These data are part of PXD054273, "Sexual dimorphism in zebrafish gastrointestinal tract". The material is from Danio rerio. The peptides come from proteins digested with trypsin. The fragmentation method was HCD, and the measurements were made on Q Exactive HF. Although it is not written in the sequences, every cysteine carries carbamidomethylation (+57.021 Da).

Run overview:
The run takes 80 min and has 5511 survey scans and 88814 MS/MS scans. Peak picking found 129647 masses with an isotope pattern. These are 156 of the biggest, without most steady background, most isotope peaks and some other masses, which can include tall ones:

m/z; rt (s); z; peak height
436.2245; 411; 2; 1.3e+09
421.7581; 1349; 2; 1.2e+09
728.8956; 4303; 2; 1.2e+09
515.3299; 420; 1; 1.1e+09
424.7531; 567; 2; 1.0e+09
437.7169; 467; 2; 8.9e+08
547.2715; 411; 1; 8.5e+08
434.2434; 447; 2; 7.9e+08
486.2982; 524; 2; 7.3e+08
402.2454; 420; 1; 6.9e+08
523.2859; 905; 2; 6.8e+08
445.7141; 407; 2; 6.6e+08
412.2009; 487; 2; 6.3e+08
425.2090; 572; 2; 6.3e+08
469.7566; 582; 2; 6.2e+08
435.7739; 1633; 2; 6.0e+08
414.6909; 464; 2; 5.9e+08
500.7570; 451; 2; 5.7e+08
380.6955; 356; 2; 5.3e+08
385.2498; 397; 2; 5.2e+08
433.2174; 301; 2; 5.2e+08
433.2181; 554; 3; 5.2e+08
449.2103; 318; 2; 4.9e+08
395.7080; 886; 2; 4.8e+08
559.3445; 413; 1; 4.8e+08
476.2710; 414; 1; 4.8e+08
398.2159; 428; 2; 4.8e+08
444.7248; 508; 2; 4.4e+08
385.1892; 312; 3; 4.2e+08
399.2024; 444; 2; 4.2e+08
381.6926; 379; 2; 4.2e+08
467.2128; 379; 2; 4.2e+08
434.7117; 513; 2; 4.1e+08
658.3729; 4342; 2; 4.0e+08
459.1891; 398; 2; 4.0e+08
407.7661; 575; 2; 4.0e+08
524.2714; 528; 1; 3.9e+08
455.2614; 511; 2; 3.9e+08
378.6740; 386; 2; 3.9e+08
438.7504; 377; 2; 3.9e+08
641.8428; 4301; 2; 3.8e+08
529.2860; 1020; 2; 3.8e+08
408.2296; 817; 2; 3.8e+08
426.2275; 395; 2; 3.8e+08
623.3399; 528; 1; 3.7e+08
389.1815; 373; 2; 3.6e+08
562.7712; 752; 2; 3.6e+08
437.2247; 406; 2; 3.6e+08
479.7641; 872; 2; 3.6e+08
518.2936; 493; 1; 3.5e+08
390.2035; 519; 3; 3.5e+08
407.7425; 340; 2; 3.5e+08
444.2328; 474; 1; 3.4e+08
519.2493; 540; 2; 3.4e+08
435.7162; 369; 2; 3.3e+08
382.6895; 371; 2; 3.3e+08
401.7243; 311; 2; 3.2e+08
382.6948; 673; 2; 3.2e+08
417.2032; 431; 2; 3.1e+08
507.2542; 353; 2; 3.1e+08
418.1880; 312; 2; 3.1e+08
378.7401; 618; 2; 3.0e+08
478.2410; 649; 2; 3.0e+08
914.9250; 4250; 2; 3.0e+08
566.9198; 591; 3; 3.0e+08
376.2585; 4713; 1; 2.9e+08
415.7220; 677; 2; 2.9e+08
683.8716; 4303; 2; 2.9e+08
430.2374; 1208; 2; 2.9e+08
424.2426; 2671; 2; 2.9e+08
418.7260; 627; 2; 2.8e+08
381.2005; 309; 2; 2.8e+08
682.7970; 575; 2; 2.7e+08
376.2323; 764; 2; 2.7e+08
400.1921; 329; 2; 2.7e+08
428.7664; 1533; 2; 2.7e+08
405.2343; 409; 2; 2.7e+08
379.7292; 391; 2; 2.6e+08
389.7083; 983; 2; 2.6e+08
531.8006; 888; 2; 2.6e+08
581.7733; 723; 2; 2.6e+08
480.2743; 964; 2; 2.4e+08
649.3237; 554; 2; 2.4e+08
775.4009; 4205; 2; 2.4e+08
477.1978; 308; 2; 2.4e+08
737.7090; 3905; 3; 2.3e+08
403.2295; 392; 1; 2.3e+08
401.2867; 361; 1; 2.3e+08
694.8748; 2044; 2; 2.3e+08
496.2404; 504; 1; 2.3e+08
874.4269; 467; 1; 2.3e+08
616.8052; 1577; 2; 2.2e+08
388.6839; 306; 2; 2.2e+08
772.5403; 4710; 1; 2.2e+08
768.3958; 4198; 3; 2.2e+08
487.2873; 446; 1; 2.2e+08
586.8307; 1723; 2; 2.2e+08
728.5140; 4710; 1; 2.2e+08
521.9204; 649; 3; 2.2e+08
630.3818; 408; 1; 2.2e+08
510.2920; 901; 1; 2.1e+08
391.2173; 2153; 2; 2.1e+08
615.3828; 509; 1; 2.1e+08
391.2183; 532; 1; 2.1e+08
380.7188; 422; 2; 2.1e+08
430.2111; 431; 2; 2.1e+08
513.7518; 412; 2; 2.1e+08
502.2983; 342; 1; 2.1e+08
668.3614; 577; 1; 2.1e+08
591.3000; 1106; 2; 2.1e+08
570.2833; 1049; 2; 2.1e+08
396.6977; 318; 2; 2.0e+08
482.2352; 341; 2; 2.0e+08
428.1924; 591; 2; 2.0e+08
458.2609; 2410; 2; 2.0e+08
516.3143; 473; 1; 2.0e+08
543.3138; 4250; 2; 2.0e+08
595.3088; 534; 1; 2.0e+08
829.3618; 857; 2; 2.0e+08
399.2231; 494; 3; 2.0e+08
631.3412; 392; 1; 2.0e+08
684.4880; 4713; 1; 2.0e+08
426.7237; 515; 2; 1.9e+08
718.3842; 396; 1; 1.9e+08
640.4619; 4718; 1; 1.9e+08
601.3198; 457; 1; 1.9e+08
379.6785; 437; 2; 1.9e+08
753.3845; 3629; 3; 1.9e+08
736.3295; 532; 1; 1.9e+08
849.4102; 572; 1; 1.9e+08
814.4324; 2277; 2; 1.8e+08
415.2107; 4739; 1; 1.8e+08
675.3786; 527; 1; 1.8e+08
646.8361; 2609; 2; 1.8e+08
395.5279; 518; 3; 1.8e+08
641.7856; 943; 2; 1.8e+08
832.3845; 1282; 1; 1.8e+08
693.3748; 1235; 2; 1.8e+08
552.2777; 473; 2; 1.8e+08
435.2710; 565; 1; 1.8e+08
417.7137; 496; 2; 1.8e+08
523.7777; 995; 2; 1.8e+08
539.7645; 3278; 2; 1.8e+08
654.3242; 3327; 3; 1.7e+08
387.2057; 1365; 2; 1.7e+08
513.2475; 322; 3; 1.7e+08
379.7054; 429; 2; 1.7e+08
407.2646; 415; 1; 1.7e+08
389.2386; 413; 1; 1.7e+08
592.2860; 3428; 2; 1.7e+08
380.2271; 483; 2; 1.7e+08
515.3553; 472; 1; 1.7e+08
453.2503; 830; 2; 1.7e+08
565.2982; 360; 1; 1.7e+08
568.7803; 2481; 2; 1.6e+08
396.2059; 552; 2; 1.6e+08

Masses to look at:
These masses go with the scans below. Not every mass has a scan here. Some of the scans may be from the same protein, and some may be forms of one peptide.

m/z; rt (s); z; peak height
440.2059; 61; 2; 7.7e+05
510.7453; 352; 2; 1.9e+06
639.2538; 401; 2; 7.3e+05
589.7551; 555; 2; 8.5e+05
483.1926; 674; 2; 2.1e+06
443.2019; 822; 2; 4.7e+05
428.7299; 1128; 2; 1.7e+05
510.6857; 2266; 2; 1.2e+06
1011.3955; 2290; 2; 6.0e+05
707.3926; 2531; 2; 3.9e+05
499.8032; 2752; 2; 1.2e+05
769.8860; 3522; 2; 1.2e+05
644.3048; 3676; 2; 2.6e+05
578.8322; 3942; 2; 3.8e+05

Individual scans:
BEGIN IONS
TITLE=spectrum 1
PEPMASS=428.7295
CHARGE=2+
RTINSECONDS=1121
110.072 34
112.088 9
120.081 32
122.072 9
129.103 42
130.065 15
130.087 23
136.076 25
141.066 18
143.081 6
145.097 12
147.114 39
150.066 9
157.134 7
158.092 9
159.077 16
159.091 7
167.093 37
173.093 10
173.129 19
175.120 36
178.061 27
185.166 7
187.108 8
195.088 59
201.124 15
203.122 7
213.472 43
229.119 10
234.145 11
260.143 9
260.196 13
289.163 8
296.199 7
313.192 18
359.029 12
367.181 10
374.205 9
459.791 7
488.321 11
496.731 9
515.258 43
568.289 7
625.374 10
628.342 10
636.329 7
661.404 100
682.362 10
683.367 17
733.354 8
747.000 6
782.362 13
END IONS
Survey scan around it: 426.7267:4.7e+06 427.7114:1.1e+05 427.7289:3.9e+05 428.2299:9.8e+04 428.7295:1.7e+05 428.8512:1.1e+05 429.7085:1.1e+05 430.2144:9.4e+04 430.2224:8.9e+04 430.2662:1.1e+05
Fragment assignments: imm(R-NH3) = 112.09, y1-NH3 = 158.09, y1 = 175.12, a2 = 201.12, b2 = 229.12, y2 = 289.16, y4 = 515.26, y5 = 628.34
Putative IDs:
1) LDIPENR 55%

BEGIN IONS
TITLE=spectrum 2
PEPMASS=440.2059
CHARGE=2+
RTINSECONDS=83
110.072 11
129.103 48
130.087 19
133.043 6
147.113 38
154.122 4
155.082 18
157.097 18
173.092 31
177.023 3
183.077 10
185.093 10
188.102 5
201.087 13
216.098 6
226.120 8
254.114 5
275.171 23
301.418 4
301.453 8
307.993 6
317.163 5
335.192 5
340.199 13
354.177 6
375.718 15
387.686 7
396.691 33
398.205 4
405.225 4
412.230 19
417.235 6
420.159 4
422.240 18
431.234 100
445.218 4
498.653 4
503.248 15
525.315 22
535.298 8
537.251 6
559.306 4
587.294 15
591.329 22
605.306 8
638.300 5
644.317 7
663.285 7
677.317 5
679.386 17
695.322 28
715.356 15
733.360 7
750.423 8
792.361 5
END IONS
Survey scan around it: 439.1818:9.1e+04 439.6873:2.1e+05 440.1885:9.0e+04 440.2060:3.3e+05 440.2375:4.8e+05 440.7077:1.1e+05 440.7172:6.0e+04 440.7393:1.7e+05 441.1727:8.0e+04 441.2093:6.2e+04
Fragment assignments: y1-H2O = 129.10, y1-NH3 = 130.09, y1 = 147.11, a2 = 157.10, b2 = 185.09, y3 = 335.19, y8-H2O^2 = 387.69, y8^2 = 396.69, y5 = 537.25, y6 = 638.30, y7-H2O = 677.32, y7 = 695.32
Putative IDs:
1) SPGTSDSTK 99%

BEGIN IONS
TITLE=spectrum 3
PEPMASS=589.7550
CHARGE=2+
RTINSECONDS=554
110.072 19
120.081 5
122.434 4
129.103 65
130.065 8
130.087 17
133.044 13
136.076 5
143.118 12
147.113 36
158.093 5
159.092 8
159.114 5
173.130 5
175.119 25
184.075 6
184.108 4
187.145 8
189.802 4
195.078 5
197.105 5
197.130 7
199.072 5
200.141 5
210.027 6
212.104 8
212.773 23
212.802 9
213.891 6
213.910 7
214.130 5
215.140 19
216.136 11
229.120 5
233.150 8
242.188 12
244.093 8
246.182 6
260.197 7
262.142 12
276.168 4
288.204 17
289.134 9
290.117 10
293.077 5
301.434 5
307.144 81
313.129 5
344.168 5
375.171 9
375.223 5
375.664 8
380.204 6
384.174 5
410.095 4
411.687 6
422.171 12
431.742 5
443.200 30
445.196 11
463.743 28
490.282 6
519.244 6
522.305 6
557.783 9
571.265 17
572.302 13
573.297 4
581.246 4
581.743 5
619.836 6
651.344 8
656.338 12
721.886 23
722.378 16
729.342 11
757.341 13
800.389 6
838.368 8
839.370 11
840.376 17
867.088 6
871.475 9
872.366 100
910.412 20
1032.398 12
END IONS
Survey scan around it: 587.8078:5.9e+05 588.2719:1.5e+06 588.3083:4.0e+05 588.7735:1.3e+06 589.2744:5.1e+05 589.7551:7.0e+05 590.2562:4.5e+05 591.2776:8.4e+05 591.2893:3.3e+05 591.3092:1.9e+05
Fragment assignments: y1-H2O = 129.10, y1-NH3 = 130.09, imm(C(cam)) = 133.04, y1 = 147.11, imm(W) = 159.09, b2-NH3 = 197.11, b2 = 214.13, y2-H2O = 289.13, y2-NH3 = 290.12, y2 = 307.14, y3 = 422.17, b4 = 443.20, b5 = 571.27, p-NH3^2 = 581.25, p-NH3^2 13C = 581.74, a6 = 729.34, b6 = 757.34, b7 = 872.37, b8 = 1032.40
Putative IDs:
1) GRNDQWDCK 99%

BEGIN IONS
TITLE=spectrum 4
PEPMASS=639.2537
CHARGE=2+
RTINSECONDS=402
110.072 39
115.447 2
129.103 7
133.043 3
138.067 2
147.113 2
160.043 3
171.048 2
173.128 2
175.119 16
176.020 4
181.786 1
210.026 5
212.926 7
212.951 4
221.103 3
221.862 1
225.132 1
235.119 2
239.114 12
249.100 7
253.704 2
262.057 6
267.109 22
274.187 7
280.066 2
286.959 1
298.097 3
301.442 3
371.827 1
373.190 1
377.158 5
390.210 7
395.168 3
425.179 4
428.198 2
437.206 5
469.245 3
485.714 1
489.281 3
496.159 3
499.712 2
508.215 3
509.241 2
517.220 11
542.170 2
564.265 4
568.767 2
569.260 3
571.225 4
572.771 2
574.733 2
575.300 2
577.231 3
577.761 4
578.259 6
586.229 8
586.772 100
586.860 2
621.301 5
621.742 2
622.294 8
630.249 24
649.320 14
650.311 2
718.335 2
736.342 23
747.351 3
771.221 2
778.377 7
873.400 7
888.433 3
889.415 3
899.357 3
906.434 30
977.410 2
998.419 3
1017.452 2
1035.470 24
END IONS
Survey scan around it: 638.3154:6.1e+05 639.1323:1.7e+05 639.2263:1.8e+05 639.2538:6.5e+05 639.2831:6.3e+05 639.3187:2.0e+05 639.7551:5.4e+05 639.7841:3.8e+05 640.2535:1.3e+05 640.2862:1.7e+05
Fragment assignments: imm(H) = 110.07, imm(C(cam)) = 133.04, y1 = 175.12, y3 = 390.21, y7-H2O^2 = 428.20, y7^2 = 437.21, y4 = 489.28, y8-H2O^2 = 508.22, y8^2 = 517.22, b4 = 542.17, y9^2 = 574.73, p-H2O^2 = 630.25, y6-H2O = 718.34, y6 = 736.34, b6-H2O = 771.22, y7 = 873.40
Putative IDs:
1) EDCHSCVSQR 99%

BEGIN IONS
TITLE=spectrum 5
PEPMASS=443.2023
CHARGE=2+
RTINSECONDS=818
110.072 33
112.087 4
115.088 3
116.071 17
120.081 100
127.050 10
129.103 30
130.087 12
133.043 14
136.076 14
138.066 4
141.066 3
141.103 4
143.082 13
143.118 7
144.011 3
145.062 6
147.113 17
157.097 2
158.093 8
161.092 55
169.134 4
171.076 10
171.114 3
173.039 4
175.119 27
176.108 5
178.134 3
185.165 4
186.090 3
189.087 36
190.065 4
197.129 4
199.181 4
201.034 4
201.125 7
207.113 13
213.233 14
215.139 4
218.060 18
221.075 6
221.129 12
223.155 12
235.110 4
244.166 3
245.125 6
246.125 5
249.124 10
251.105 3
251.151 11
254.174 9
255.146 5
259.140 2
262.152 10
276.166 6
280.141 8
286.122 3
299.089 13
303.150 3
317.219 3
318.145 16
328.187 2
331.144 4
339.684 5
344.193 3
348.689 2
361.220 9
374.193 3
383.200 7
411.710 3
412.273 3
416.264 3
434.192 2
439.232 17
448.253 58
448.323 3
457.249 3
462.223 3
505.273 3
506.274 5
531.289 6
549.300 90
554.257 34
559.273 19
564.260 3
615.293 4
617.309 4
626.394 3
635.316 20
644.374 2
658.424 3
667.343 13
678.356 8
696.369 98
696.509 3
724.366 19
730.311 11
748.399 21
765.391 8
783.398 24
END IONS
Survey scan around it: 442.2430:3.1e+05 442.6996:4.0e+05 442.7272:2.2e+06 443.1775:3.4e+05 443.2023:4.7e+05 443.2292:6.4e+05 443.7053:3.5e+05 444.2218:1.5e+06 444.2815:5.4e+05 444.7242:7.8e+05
Fragment assignments: imm(R-NH3) = 112.09, a1 = 133.04, imm(Y) = 136.08, y1-NH3 = 158.09, y1 = 175.12, a2 = 190.07, b2 = 218.06, y2-NH3 = 259.14, y2 = 276.17, a3 = 303.15, b3 = 331.14, p-NH3^2 = 434.19, y3 = 439.23, y4 = 554.26, y5 = 667.34, y6 = 724.37
Putative IDs:
1) CGIDYTR at M+1 99%

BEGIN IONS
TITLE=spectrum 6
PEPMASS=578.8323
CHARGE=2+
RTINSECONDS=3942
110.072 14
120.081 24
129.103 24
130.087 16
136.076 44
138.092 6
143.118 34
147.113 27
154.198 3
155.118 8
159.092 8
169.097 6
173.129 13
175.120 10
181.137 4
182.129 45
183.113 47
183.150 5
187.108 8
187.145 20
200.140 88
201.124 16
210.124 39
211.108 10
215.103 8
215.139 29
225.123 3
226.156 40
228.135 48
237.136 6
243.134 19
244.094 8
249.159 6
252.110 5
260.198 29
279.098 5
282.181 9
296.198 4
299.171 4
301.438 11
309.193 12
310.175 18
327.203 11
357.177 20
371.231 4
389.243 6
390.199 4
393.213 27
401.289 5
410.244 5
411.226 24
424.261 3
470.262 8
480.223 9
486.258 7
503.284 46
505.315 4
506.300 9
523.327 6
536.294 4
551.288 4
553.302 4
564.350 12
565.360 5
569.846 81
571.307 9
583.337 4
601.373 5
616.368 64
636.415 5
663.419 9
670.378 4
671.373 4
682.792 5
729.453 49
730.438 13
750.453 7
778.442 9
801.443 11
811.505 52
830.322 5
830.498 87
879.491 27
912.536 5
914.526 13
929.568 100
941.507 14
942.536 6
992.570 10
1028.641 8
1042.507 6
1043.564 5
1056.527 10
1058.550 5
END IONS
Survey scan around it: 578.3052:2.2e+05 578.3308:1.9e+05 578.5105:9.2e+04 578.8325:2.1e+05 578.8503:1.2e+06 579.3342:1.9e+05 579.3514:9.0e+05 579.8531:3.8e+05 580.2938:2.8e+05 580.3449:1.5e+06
Fragment assignments: y1-H2O = 129.10, y1-NH3 = 130.09, y1 = 147.11, a2 = 215.14, b2-H2O = 225.12, b2 = 243.13, y3 = 390.20, y4-NH3 = 486.26, y4 = 503.28, y5 = 616.37, y7 = 801.44, y8 = 914.53
Putative IDs:
1) LEIANILQDK 90%
Further peaks fit a co-eluting peptide: VDYDVYLLR [z=2] - y1 = 175.12, b2 = 215.10, y3 = 401.29, y4 = 564.35, y5 = 663.42, y6 = 778.44, y7 = 941.51

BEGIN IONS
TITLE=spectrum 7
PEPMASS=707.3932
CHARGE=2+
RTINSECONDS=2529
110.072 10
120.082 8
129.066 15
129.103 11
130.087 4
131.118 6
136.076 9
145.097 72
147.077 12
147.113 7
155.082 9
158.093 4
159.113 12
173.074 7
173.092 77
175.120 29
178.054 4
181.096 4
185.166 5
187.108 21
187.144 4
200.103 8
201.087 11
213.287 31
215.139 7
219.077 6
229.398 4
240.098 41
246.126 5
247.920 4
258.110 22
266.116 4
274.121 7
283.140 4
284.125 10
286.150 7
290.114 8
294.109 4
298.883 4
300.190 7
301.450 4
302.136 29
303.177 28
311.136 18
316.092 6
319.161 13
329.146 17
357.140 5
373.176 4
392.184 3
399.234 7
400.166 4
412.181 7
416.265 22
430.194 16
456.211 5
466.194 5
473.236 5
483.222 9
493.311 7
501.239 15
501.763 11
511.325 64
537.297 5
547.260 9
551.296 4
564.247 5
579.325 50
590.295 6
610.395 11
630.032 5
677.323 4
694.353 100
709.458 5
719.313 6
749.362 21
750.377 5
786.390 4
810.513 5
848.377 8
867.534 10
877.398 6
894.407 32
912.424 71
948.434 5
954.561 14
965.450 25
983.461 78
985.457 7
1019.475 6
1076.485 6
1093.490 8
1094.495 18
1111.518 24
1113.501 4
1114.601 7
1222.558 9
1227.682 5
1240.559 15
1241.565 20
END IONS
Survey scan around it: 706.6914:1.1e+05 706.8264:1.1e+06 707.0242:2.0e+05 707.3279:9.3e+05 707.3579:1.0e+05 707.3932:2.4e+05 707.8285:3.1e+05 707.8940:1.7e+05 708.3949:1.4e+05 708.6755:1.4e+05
Fragment assignments: y1-H2O = 129.10, y1-NH3 = 130.09, y1 = 147.11, a2 = 159.11, b2 = 187.11, b3 = 300.19, y5 = 511.33, b5 = 547.26, y6 = 610.40, y7 = 709.46, b8-H2O = 786.39, y8 = 810.51, y9 = 867.53, y10 = 954.56, y11 = 1114.60, y12 = 1227.68
Putative IDs:
1) SVLCSGTVVPPAVK 90%

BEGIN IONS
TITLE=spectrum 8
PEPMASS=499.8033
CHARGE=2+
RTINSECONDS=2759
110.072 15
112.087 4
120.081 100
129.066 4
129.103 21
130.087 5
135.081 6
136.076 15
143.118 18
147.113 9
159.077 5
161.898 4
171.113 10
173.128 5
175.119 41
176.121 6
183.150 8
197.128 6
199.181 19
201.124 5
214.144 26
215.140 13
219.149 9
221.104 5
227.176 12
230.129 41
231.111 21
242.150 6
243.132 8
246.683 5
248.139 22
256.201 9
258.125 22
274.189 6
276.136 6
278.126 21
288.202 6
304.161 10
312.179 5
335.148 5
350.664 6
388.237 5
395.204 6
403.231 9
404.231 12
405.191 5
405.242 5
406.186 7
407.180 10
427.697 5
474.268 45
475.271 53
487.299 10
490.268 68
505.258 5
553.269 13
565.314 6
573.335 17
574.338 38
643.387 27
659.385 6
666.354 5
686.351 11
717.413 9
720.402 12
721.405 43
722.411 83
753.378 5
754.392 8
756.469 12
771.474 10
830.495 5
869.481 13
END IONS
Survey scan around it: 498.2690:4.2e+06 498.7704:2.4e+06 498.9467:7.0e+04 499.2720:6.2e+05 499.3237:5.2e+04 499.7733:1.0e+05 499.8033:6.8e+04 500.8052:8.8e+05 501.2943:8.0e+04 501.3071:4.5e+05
Fragment assignments: imm(R-NH3) = 112.09, y1 = 175.12, y1 13C = 176.12, a2 = 215.14, b2 = 243.13, y2 = 274.19, y3 = 388.24, y4 = 487.30, y6 = 643.39, y7 = 756.47
Putative IDs:
1) ELIGVVNVR 90%
Further peaks fit a co-eluting peptide: QFFVAVER [z=2] - b2 = 276.14, y2 = 304.16, y3 = 403.23, y4 = 474.27, y5 = 573.34, y6 = 720.40

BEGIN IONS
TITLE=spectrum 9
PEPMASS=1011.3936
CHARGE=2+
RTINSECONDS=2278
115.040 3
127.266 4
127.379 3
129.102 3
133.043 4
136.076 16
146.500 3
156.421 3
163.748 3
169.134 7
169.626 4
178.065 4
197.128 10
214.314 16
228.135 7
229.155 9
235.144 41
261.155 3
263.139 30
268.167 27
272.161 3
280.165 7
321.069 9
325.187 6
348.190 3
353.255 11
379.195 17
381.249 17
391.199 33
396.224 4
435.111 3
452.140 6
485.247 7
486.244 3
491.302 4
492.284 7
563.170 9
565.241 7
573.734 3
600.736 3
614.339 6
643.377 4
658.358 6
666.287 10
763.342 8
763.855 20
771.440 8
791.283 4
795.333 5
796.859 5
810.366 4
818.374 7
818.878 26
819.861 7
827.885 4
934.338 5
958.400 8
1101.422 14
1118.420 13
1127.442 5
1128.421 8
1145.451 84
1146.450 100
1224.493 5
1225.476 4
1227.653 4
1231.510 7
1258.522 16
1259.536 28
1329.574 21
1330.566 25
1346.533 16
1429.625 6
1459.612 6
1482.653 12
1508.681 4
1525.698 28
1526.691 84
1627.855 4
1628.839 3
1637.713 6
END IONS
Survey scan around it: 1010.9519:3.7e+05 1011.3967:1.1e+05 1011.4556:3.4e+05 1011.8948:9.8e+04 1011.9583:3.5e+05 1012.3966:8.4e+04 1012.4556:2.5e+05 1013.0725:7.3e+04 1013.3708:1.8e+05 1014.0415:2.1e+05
Fragment assignments: y1-H2O = 129.10, a1 = 133.04, imm(Y) = 136.08, y2 = 261.16, b2 = 321.07, y3 = 348.19, b3 = 435.11, b4 = 563.17, y5 = 565.24, y6 = 666.29, b6 = 791.28, y7 = 795.33, y8 = 958.40, y9 = 1118.42, y10 = 1231.51, y11 = 1346.53, y12 = 1459.61
Putative IDs:
1) CCNQLDICYETCGSNK 90%

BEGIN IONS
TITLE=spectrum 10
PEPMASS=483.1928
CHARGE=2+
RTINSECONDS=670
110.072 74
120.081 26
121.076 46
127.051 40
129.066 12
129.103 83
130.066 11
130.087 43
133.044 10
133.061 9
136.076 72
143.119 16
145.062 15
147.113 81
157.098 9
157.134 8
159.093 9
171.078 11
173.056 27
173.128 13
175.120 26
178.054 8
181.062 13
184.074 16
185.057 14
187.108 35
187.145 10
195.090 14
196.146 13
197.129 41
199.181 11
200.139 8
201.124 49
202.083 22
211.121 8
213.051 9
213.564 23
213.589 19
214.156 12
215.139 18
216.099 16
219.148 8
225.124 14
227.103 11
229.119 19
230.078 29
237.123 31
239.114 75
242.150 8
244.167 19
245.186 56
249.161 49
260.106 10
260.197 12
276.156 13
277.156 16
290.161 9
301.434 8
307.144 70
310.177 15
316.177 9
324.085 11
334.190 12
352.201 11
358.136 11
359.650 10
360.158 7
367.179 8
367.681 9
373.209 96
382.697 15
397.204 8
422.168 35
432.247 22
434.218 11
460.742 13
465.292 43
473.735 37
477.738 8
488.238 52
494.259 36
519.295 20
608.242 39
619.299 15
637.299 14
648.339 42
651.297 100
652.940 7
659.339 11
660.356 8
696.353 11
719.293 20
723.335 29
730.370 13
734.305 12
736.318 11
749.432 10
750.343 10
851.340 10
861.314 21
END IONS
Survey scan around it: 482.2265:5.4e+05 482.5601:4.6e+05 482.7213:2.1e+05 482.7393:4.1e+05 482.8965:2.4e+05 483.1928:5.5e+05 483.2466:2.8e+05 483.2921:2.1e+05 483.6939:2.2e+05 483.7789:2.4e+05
Against scan 3, this peptide measures about 213.12 Da lighter. The peaks in common include scan 3's y1, y2 and y3. Moved by the same mass: that scan's b4 to 230.08 (b2 here), b5 to 358.14 (b3 here).
Fragment assignments: y1-H2O = 129.10, y1-NH3 = 130.09, imm(C(cam)) = 133.04, y1 = 147.11, imm(W) = 159.09, a2 = 202.08, b2-NH3 = 213.05, b2 = 230.08, y2 = 307.14, b3 = 358.14, y5-H2O^2 = 359.65, y3 = 422.17, y4 = 608.24, y5-NH3 = 719.29, y5 = 736.32, y6 = 851.34
Putative IDs:
1) NDQWDCK 99%

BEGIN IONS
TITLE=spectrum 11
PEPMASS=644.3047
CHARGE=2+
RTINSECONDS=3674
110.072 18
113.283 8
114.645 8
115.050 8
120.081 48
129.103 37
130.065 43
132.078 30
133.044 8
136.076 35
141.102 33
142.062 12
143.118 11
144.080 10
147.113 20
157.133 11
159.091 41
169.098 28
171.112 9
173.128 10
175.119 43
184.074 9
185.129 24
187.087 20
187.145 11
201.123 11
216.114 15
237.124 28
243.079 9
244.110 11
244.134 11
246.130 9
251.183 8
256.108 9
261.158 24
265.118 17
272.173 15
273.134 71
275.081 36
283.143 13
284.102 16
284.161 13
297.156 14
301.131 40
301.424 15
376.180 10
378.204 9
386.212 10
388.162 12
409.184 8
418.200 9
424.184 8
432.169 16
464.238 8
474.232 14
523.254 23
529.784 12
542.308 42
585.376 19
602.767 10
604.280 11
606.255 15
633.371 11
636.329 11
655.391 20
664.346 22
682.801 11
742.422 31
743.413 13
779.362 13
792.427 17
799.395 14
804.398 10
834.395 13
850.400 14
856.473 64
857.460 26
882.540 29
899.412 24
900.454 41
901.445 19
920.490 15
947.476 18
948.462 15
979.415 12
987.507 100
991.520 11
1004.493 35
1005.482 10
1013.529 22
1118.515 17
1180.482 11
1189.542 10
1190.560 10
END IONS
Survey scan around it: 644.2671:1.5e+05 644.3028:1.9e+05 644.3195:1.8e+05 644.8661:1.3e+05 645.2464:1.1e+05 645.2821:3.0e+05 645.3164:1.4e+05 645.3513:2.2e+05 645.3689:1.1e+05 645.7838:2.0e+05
Fragment assignments: imm(F) = 120.08, y1-H2O = 129.10, imm(C(cam)) = 133.04, imm(Y) = 136.08, y1 = 147.11, y2 = 261.16, b2 = 275.08, y3 = 376.18, b3 = 388.16, y4 = 523.25, y5 = 636.33, y6 = 799.40, y7 = 900.45, y8 = 1013.53
Putative IDs:
1) NCITYIFDNK 99%

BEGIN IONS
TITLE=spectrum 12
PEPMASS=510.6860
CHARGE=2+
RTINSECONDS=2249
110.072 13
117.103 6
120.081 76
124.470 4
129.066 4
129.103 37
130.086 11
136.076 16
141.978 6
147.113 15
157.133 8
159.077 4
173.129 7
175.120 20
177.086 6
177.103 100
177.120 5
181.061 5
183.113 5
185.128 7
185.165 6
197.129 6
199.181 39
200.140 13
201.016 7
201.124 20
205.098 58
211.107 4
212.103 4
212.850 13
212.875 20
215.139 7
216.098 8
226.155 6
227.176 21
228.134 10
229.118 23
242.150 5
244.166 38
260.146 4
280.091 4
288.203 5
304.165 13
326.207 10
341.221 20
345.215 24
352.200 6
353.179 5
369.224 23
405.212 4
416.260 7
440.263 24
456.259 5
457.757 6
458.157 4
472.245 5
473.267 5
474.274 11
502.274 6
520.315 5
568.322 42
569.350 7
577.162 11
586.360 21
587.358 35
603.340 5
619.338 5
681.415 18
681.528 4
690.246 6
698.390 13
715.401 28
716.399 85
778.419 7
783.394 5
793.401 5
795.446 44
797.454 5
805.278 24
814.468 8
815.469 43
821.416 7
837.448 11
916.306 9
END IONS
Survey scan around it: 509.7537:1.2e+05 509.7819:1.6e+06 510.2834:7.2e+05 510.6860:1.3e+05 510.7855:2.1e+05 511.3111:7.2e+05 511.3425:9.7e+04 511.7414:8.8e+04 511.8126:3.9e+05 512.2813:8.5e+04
Fragment assignments: no ion series assigned
Putative IDs: no peptide assigned
A peptide near this m/z would explain some peaks: GFVEIQTPK [z=2] - y1 = 147.11, b2 = 205.10, y2 = 244.17, b3 = 304.17, y3 = 345.22, y5 = 586.36, y6 = 715.40, y7 = 814.47

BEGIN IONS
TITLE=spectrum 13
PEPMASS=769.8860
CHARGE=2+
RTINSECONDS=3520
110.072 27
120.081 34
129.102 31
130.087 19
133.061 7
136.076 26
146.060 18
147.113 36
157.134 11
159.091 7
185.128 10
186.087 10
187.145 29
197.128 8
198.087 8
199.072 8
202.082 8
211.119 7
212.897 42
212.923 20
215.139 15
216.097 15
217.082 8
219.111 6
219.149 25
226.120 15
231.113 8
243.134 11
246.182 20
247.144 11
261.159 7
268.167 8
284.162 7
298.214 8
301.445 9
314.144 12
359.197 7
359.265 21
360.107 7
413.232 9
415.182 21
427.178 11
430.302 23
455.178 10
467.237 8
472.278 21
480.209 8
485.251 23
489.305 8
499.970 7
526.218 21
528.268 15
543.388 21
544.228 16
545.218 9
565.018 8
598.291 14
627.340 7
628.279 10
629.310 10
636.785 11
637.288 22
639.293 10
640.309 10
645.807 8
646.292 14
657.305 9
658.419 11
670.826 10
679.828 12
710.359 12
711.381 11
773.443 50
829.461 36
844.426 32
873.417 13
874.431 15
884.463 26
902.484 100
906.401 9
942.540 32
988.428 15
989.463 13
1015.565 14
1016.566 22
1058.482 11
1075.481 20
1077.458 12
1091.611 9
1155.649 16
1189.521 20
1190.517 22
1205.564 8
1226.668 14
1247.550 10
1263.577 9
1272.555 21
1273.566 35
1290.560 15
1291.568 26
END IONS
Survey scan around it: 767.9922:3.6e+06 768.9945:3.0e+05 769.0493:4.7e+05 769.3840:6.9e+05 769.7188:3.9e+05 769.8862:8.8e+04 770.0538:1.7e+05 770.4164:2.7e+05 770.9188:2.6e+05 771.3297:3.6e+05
Fragment assignments: no ion series assigned
Putative IDs: unidentified

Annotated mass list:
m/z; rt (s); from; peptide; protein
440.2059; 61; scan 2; SPGTSDSTK; plxnb2a.1
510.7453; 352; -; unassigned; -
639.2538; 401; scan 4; EDCHSCVSQR; plxnb2a.1
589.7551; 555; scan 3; GRNDQWDCK; perp
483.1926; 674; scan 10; NDQWDCK; perp
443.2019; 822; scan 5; CGIDYTR at M+1; perp
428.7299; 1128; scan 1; LDIPENR (uncertain); plxnb2a.1, if the peptide is right
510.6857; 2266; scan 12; unassigned; -
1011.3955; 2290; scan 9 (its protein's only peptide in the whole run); CCNQLDICYETCGSNK; pla2g12b (rests on one peptide)
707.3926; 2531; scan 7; SVLCSGTVVPPAVK; plxnb2a.1
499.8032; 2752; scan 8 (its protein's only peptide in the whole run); ELIGVVNVR; rft1 (rests on one peptide)
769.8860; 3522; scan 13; unassigned; -
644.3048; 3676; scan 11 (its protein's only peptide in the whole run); NCITYIFDNK; sbf1 (rests on one peptide)
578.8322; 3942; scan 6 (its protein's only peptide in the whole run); LEIANILQDK; golgb1 (rests on one peptide)

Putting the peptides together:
- Scans 2, 4 and 7: 3 peptides of Plexin-B2a isoform X1 (plxnb2a.1, A0AC58J7C8). These scans cover residues 238-246, 494-503 and 1668-1681 of its 1864 residues. Scan 1 may belong here too.
- Scans 3, 5 and 10: 3 peptides of p53 apoptosis effector related to PMP-22 (perp, E9QHT9). These scans cover residues 4-10 and 55-63 of its 185 residues.